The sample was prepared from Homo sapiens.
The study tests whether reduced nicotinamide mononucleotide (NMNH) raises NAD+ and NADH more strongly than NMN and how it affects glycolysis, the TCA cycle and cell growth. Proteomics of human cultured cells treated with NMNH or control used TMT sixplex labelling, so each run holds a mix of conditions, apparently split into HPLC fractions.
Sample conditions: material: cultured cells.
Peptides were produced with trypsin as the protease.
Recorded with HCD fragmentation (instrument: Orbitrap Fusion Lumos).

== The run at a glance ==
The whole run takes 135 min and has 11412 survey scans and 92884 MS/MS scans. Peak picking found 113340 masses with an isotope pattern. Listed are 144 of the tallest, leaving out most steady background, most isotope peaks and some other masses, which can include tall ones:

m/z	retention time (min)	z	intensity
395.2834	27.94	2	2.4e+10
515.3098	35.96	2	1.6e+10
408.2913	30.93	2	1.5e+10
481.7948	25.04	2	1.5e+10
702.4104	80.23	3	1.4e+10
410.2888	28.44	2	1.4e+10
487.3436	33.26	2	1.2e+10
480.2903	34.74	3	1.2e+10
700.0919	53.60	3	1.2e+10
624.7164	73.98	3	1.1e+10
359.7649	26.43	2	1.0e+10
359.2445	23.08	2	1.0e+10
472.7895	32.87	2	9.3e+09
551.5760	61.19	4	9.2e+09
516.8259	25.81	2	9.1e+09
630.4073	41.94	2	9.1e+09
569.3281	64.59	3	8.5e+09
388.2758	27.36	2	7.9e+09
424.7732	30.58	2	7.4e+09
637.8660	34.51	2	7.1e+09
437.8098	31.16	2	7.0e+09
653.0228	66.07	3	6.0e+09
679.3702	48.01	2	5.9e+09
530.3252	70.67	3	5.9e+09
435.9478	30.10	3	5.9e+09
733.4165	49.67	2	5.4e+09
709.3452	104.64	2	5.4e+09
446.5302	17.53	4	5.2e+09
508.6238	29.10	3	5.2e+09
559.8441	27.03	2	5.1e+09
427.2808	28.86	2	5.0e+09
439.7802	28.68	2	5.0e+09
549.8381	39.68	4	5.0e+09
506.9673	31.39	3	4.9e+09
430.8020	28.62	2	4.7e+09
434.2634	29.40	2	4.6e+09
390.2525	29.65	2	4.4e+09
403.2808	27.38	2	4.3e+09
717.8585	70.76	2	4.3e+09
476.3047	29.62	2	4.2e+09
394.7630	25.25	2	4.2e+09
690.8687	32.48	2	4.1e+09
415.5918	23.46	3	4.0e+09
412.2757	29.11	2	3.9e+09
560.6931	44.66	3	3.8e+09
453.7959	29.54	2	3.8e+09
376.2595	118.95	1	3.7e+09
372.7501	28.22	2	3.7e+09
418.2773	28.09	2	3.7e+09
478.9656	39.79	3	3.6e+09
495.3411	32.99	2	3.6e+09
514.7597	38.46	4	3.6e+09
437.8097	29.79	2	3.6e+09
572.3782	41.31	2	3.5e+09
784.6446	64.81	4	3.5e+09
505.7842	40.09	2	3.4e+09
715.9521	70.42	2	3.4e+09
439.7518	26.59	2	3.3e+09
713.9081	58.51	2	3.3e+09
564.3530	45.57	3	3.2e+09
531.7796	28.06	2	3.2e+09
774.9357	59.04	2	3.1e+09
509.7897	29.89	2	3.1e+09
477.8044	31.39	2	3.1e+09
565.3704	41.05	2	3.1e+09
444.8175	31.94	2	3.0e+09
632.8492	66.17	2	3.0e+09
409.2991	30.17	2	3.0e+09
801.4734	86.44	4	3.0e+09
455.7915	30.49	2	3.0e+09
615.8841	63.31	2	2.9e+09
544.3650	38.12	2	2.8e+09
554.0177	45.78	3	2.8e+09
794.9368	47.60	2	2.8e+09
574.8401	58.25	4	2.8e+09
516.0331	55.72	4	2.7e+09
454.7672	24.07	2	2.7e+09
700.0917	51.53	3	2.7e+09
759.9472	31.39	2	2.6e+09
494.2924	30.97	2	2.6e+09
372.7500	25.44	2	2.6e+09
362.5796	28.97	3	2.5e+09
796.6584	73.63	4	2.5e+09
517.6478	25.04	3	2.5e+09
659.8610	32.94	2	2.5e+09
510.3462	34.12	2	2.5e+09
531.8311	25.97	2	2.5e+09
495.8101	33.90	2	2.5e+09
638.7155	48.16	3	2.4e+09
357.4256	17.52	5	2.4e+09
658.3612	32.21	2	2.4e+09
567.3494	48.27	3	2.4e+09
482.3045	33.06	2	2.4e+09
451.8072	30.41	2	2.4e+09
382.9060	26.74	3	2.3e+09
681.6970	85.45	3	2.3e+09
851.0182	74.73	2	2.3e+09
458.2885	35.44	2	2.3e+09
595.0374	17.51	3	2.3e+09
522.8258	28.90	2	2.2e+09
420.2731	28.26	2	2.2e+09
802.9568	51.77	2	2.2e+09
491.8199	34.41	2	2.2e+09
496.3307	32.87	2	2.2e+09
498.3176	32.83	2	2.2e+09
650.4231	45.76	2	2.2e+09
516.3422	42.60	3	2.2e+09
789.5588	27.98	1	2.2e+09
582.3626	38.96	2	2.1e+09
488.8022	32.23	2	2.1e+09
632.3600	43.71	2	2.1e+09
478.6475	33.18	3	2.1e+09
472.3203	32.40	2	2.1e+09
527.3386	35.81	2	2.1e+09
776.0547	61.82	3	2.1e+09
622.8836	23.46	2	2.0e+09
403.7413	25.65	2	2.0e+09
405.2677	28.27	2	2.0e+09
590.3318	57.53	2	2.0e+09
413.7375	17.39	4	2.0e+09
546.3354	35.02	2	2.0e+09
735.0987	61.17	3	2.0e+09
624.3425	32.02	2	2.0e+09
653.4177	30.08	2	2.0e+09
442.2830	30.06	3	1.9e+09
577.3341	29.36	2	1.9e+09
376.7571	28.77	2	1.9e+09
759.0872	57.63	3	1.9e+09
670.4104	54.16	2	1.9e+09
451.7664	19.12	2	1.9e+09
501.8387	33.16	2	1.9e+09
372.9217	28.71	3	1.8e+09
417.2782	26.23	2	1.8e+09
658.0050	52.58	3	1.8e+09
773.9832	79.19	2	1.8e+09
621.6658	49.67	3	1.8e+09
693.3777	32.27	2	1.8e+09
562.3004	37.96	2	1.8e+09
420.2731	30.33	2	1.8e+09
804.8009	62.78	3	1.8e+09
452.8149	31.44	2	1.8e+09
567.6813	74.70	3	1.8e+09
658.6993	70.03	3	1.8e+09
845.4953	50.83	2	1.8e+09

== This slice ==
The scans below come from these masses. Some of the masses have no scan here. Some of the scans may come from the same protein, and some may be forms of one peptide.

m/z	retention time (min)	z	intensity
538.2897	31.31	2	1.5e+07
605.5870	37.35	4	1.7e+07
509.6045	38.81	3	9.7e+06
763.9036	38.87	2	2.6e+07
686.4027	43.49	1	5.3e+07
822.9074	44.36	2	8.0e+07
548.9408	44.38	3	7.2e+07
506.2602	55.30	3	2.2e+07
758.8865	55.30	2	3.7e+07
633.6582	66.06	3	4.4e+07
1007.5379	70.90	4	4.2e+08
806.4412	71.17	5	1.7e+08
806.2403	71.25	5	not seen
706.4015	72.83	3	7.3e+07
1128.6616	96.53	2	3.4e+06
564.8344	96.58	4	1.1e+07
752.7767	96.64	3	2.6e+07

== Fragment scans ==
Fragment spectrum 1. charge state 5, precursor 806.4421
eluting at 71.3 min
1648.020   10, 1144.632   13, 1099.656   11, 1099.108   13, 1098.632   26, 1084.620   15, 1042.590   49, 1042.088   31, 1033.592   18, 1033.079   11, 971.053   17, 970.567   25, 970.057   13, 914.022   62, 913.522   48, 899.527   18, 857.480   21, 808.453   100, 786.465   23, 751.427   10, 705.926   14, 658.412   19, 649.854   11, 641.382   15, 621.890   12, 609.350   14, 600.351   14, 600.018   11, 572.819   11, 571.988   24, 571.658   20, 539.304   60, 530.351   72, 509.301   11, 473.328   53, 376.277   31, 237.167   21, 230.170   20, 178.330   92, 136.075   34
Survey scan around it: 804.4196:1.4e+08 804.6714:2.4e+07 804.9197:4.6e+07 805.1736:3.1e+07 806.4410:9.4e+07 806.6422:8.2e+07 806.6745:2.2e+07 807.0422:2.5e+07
Suggested sequence: [+229.1629]-RK[+229.1629]ELEQVC[+57.0215]NPIISGLYQGAGGPGPGGFGAQGPK[+229.1629] picked at isotope +1
P(correct): 90%
From: Heat shock 70 kDa protein 1A (HSPA1A, P0DMV8)
Peak labels:
376.277 y1 +K[+229.1629]
473.328 y2 +P
237.167 y2++
530.351 y3 +G
658.412 y4 +Q
786.465 y6 +GA
1144.632 y10
572.819 y10++
649.854 y12++ +PG
621.890 b6++
751.427 b8++ +VC[+57.0215]
808.453 b9++ +N
539.304 b9+++
571.658 b10+++ +P
913.522 b11++ +I
609.350 b11+++
970.057 b12++ +I
1042.088 b14++ +SG
1098.632 b15++ +L
641.382 y4-NH3
1033.079 b14-H2O++
136.075 imm(Y)
230.170 whole tag
571.988 b10+++ isotope
914.022 b11++ isotope
970.567 b12++ isotope
1042.590 b14++ isotope

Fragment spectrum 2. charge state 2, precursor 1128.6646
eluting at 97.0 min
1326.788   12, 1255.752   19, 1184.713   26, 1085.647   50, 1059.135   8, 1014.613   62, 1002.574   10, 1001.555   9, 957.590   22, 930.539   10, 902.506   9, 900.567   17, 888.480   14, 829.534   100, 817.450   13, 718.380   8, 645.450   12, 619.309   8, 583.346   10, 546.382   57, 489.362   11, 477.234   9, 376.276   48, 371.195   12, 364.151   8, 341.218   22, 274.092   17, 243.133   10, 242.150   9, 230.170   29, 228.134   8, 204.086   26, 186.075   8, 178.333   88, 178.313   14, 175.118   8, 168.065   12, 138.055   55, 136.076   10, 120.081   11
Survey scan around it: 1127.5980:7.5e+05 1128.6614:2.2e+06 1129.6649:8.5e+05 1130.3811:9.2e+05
Suggested sequence: LVQIEYALAAVAGGAPSVGIK[+229.1629]
P(correct): 99%
From: Proteasome subunit alpha type-2 (PSMA2, P25787)
Peak labels:
376.276 y1 +K[+229.1629]
489.362 y2 +I
546.382 y3 +G
645.450 y4 +V
829.534 y6 +PS
900.567 y7 +A
957.590 y8 +G
1014.613 y9 +G
1085.647 y10 +A
1184.713 y11 +V
1255.752 y12 +A
1326.788 y13 +A
341.218 b3 +LVQ
583.346 b5 +IE
817.450 b7 +YA
930.539 b8 +L
1001.555 b9 +A
228.134 internal VQ
242.150 internal QI
243.133 internal IE
364.151 internal EYA
371.195 internal QIE
477.234 internal IEYA
136.076 imm(Y)
230.170 whole tag

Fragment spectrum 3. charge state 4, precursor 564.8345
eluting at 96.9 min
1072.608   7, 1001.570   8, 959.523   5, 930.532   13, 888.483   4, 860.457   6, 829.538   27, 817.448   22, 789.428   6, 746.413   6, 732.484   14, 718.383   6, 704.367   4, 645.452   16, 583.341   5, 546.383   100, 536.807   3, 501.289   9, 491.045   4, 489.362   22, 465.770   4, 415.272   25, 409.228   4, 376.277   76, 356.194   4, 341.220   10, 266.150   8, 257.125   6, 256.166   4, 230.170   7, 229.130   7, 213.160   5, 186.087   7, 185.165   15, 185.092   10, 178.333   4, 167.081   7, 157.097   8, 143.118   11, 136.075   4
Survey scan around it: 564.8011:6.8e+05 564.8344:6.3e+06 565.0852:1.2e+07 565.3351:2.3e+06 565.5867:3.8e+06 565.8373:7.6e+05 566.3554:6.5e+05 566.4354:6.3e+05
The same neutral mass as scan 2, in a different charge state and at about the same time. Shared peaks include that scan's b7, b8, b9, y1, y2, y3, y4 and y6.
Suggested sequence: LVQIEYALAAVAGGAPSVGIK[+229.1629]
P(correct): 99%
From: Proteasome subunit alpha type-2 (PSMA2, P25787)
Peak labels:
376.277 y1 +K[+229.1629]
489.362 y2 +I
546.383 y3 +G
645.452 y4 +V
732.484 y5 +S
829.538 y6 +P
415.272 y6++
213.160 b2 +LV
341.220 b3 +Q
583.341 b5 +IE
746.413 b6 +Y
817.448 b7 +A
930.532 b8 +L
1001.570 b9 +A
1072.608 b10 +A
185.165 a2
157.097 internal VG
167.081 internal PS-H2O
185.092 internal PS
186.087 internal AGG
256.166 internal ALA
257.125 internal AGGA
136.075 imm(Y)
230.170 whole tag

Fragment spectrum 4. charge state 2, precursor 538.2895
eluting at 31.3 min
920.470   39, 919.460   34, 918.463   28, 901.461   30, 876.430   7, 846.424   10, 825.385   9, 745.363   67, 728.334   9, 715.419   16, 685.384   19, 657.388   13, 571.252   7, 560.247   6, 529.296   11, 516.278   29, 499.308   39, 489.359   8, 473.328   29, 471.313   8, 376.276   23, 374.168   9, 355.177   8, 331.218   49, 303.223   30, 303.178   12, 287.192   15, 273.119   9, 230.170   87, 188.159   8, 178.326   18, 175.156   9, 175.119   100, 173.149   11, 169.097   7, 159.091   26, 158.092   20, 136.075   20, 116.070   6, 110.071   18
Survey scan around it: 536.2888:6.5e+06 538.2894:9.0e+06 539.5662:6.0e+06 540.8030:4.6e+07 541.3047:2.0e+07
Suggested sequence: [+229.1629]-TPAWTDR
P(correct): 98%
From: Synaptojanin-1 (SYNJ1, O43426) (or a close relative)
Peak labels:
175.119 y1 +R
745.363 y6
331.218 b1 +[+229.1629]-T
499.308 b3 +PA
685.384 b4 +W
901.461 b6 +TD
158.092 y1-NH3
273.119 y2-NH3
374.168 y3-NH3
560.247 y4-NH3
728.334 y6-NH3
303.223 a1
471.313 a3
657.388 a4
169.097 internal PA
355.177 internal PAW
571.252 internal PAWTD
159.091 imm(W)
230.170 whole tag

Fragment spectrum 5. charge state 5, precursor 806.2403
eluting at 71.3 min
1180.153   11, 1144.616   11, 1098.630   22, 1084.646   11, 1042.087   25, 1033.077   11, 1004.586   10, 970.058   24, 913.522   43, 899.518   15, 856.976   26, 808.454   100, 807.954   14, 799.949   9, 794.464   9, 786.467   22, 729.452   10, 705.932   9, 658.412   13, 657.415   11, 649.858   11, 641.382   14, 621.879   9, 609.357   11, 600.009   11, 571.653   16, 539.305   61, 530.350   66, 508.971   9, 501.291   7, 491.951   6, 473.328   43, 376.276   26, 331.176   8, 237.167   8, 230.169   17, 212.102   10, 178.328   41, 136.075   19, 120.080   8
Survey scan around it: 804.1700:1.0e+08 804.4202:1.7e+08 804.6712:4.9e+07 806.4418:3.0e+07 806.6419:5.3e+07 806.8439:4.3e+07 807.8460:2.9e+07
Suggested sequence: [+229.1629]-RK[+229.1629]ELEQVC[+57.0215]NPIISGLYQGAGGPGPGGFGAQGPK[+229.1629]
P(correct): 99%
From: Heat shock 70 kDa protein 1A (HSPA1A, P0DMV8)
Peak labels:
376.276 y1 +K[+229.1629]
473.328 y2 +P
237.167 y2++
530.350 y3 +G
658.412 y4 +Q
729.452 y5 +A
786.467 y6 +G
1144.616 y10
649.858 y12++ +PG
621.879 b6++
501.291 b8+++ +VC[+57.0215]
808.454 b9++ +N
539.305 b9+++
856.976 b10++ +P
571.653 b10+++
913.522 b11++ +I
609.357 b11+++
970.058 b12++ +I
1042.087 b14++ +SG
1098.630 b15++ +L
1180.153 b16++ +Y
641.382 y4-NH3
799.949 b9-NH3++
1004.586 b13-H2O++
1033.077 b14-H2O++
212.102 internal NP
120.080 imm(F)
136.075 imm(Y)
230.169 whole tag

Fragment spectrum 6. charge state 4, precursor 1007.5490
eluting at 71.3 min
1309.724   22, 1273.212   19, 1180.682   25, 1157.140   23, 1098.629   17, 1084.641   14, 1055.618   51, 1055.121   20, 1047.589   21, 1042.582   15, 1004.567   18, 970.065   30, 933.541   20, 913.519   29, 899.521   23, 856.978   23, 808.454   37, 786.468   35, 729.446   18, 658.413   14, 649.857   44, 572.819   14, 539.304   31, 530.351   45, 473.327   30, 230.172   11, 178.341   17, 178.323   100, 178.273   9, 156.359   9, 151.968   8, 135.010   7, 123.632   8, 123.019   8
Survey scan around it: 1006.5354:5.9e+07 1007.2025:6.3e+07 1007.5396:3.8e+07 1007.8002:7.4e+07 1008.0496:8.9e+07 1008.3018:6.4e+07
The same neutral mass as scan 5, in a different charge state and at about the same time. Shared peaks include that scan's b12++, b15++, y2, y3, y4, y5, y6 and y12++.
Suggested sequence: [+229.1629]-RK[+229.1629]ELEQVC[+57.0215]NPIISGLYQGAGGPGPGGFGAQGPK[+229.1629]
P(correct): 90%
From: Heat shock 70 kDa protein 1A (HSPA1A, P0DMV8)
Peak labels:
473.327 y2 +PK[+229.1629]
530.351 y3 +G
658.413 y4 +Q
729.446 y5 +A
786.468 y6 +G
933.541 y7 +F
1047.589 y9 +GG
572.819 y10++ +P
649.857 y12++ +PG
808.454 b9++
539.304 b9+++
856.978 b10++ +P
913.519 b11++ +I
970.065 b12++ +I
1098.629 b15++ +SGL
1004.567 b13-H2O++
230.172 whole tag

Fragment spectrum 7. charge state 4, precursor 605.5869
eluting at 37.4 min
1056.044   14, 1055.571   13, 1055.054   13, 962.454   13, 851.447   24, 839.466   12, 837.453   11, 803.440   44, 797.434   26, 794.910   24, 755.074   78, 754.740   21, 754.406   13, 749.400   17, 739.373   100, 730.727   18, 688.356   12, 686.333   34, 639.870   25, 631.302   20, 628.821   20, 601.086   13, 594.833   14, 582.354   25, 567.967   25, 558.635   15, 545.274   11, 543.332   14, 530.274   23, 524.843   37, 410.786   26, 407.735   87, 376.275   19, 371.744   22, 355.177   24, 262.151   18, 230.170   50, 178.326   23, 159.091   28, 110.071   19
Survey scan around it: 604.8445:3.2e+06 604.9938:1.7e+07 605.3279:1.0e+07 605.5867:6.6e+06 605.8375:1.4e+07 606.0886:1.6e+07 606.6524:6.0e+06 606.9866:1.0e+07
Suggested sequence: [+229.1629]-ALERDPTEDDVESK[+229.1629]K[+229.1629]
P(correct): 99%
From: Transcriptional repressor p66-alpha (GATAD2A, Q86YP4)
Peak labels:
376.275 y1 +K[+229.1629]
410.786 y3++ +SK[+229.1629]
524.843 y5++ +VE
582.354 y6++ +D
639.870 y7++ +D
803.440 y10++ +PTE
543.332 b3 +[+229.1629]-ALE
407.735 b5++ +RD
628.821 b9++
686.333 b10++ +D
797.434 b5-NH3
601.086 parent-H2O++++
230.170 whole tag

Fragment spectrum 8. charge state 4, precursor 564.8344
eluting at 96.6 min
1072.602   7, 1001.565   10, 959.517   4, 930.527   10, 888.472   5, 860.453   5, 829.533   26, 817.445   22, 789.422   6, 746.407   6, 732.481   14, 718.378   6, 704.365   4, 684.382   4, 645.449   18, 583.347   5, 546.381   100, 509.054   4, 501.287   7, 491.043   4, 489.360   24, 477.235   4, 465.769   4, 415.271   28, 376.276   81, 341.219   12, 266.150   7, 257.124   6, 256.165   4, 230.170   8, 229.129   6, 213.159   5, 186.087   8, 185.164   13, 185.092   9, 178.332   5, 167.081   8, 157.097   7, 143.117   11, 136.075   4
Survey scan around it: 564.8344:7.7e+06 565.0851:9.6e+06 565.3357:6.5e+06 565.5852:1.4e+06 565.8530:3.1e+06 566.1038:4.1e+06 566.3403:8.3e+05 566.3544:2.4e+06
The same precursor as scan 3 and at about the same time. The peaks in common include that scan's b10, y1, y2, y3, y4, y5, y6 and y6++.
Suggested sequence: LVQIEYALAAVAGGAPSVGIK[+229.1629]
P(correct): 99%
From: Proteasome subunit alpha type-2 (PSMA2, P25787)
Peak labels:
376.276 y1 +K[+229.1629]
489.360 y2 +I
546.381 y3 +G
645.449 y4 +V
732.481 y5 +S
829.533 y6 +P
415.271 y6++
213.159 b2 +LV
341.219 b3 +Q
583.347 b5 +IE
746.407 b6 +Y
817.445 b7 +A
930.527 b8 +L
1001.565 b9 +A
1072.602 b10 +A
185.164 a2
157.097 internal VG
167.081 internal PS-H2O
185.092 internal PS
186.087 internal AGG
256.165 internal ALA
257.124 internal AGGA
477.235 internal IEYA
136.075 imm(Y)
230.170 whole tag

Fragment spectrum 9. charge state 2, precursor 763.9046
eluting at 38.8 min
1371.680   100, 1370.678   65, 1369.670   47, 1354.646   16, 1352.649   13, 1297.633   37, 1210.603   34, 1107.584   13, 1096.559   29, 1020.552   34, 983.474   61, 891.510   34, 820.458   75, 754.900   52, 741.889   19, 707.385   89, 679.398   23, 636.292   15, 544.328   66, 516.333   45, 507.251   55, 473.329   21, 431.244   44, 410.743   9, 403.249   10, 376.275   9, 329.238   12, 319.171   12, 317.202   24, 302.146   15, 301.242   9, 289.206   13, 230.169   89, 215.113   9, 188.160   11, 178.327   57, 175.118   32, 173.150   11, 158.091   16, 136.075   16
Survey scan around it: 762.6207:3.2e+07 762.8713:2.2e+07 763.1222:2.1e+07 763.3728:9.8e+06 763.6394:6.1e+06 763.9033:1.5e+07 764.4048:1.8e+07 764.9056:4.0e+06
Suggested sequence: [+229.1629]-SNLYIAESTSGR
P(correct): 99%
From: Large ribosomal subunit protein uL22m (MRPL22, Q9NWU5)
Peak labels:
175.118 y1 +R
319.171 y3 +SG
507.251 y5 +ST
636.292 y6 +E
983.474 y9 +YIA
1096.559 y10 +L
1210.603 y11 +N
317.202 b1 +[+229.1629]-S
431.244 b2 +N
544.328 b3 +L
707.385 b4 +Y
891.510 b6 +IA
1020.552 b7 +E
1107.584 b8 +S
158.091 y1-NH3
215.113 y2-NH3
302.146 y3-NH3
289.206 a1
403.249 a2
516.333 a3
679.398 a4
754.900 parent-H2O++
136.075 imm(Y)
230.169 whole tag

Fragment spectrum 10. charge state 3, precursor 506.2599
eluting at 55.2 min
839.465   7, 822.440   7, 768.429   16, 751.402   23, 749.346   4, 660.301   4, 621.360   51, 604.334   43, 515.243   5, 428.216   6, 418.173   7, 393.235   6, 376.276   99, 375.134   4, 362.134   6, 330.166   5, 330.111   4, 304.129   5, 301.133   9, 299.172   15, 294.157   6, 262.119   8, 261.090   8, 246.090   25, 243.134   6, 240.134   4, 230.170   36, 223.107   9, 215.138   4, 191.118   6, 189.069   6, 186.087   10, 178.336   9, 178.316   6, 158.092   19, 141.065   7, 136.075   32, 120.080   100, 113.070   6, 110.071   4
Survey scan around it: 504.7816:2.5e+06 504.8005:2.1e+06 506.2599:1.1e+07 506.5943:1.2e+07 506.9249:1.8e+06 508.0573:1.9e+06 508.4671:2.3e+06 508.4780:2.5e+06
Suggested sequence: NALESYAFNMK[+229.1629]
P(correct): 99%
From: Heat shock 70 kDa protein 1A (HSPA1A, P0DMV8) (or a close relative)
Peak labels:
376.276 y1 +K[+229.1629]
621.360 y3 +NM
768.429 y4 +F
839.465 y5 +A
186.087 b2 +NA
299.172 b3 +L
428.216 b4 +E
515.243 b5 +S
749.346 b7 +YA
604.334 y3-NH3
751.402 y4-NH3
822.440 y5-NH3
660.301 b6-H2O
158.092 a2
215.138 internal LE-CO
243.134 internal LE
246.090 internal NM
262.119 internal FN
330.166 internal LES
120.080 imm(F)
136.075 imm(Y)
230.170 whole tag

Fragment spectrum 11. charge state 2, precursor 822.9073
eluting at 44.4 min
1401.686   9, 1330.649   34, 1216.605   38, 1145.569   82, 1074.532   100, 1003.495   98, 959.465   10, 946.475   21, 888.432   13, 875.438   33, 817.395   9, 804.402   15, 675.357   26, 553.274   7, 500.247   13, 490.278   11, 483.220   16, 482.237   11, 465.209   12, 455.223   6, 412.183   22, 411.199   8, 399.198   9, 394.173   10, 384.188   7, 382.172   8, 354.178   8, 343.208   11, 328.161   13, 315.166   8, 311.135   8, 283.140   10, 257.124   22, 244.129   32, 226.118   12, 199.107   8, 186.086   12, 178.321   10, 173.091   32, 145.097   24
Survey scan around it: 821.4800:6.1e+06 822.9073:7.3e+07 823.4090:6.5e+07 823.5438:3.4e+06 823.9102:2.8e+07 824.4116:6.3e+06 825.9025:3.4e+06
Suggested sequence: TAAANAAAGAAENAFRAP
P(correct): 99%
From: Secretory carrier-associated membrane protein 3 (SCAMP3, O14828)
Peak labels:
343.208 y3 +RAP
490.278 y4 +F
675.357 y6 +NA
804.402 y7 +E
875.438 y8 +A
946.475 y9 +A
1003.495 y10 +G
1074.532 y11 +A
1145.569 y12 +A
1216.605 y13 +A
1330.649 y14 +N
1401.686 y15 +A
173.091 b2 +TA
244.129 b3 +A
315.166 b4 +A
500.247 b6 +NA
226.118 b3-H2O
411.199 b5-H2O
412.183 b5-NH3
482.237 b6-H2O
483.220 b6-NH3
553.274 b7-H2O
145.097 a2
186.086 internal AN
257.124 internal AAN
328.161 internal AAAN

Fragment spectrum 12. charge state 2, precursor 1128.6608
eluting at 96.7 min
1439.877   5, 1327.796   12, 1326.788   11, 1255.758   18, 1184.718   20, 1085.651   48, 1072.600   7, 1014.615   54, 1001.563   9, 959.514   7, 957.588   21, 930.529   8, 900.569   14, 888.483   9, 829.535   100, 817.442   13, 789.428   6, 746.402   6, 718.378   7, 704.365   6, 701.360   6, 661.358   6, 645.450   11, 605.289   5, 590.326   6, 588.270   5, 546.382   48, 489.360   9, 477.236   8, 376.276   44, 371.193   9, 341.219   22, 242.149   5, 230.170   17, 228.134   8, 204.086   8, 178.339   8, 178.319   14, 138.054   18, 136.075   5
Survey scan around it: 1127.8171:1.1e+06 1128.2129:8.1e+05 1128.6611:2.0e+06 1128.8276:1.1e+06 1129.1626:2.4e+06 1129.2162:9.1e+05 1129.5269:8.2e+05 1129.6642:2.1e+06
Same neutral mass as scan 8, at another charge and at about the same time. Shared peaks include scan 8's b8, b9, b10, y1, y2, y3, y4 and y6.
Suggested sequence: LVQIEYALAAVAGGAPSVGIK[+229.1629]
P(correct): 99%
From: Proteasome subunit alpha type-2 (PSMA2, P25787)
Peak labels:
376.276 y1 +K[+229.1629]
489.360 y2 +I
546.382 y3 +G
645.450 y4 +V
829.535 y6 +PS
900.569 y7 +A
957.588 y8 +G
1014.615 y9 +G
1085.651 y10 +A
1184.718 y11 +V
1255.758 y12 +A
1326.788 y13 +A
1439.877 y14 +L
341.219 b3 +LVQ
746.402 b6 +IEY
817.442 b7 +A
930.529 b8 +L
1001.563 b9 +A
1072.600 b10 +A
228.134 internal VQ
242.149 internal QI
371.193 internal QIE
477.236 internal IEYA
136.075 imm(Y)
230.170 whole tag
1327.796 y13 isotope

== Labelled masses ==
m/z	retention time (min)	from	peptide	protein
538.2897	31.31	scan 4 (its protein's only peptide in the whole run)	[+229.1629]-TPAWTDR	SYNJ1 (or a close relative) (rests on one peptide)
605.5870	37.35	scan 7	[+229.1629]-ALERDPTEDDVESK[+229.1629]K[+229.1629]	GATAD2A
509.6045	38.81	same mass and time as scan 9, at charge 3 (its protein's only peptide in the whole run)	[+229.1629]-SNLYIAESTSGR	MRPL22 (rests on one peptide)
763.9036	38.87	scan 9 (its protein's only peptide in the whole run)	[+229.1629]-SNLYIAESTSGR	MRPL22 (rests on one peptide)
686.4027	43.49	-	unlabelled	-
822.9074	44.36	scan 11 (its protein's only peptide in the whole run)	TAAANAAAGAAENAFRAP	SCAMP3 (rests on one peptide)
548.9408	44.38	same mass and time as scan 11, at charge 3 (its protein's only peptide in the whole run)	TAAANAAAGAAENAFRAP	SCAMP3 (rests on one peptide)
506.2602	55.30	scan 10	NALESYAFNMK[+229.1629]	HSPA1A (or a close relative)
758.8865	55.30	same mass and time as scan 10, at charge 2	NALESYAFNMK[+229.1629]	HSPA1A (or a close relative)
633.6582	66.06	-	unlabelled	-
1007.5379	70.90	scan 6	[+229.1629]-RK[+229.1629]ELEQVC[+57.0215]NPIISGLYQGAGGPGPGGFGAQGPK[+229.1629]	HSPA1A
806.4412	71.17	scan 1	[+229.1629]-RK[+229.1629]ELEQVC[+57.0215]NPIISGLYQGAGGPGPGGFGAQGPK[+229.1629] picked at isotope +1	HSPA1A
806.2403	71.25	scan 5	[+229.1629]-RK[+229.1629]ELEQVC[+57.0215]NPIISGLYQGAGGPGPGGFGAQGPK[+229.1629]	HSPA1A
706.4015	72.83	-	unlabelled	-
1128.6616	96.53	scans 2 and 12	LVQIEYALAAVAGGAPSVGIK[+229.1629]	PSMA2
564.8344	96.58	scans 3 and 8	LVQIEYALAAVAGGAPSVGIK[+229.1629]	PSMA2
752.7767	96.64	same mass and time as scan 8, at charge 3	LVQIEYALAAVAGGAPSVGIK[+229.1629]	PSMA2

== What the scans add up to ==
- Scans 1, 5, 6 and 10: 2 peptides of Heat shock 70 kDa protein 1A (HSPA1A, P0DMV8). These scans cover residues 540-550 and 596-628 of its 641 residues. 1 of the peptides could also come from a close relative.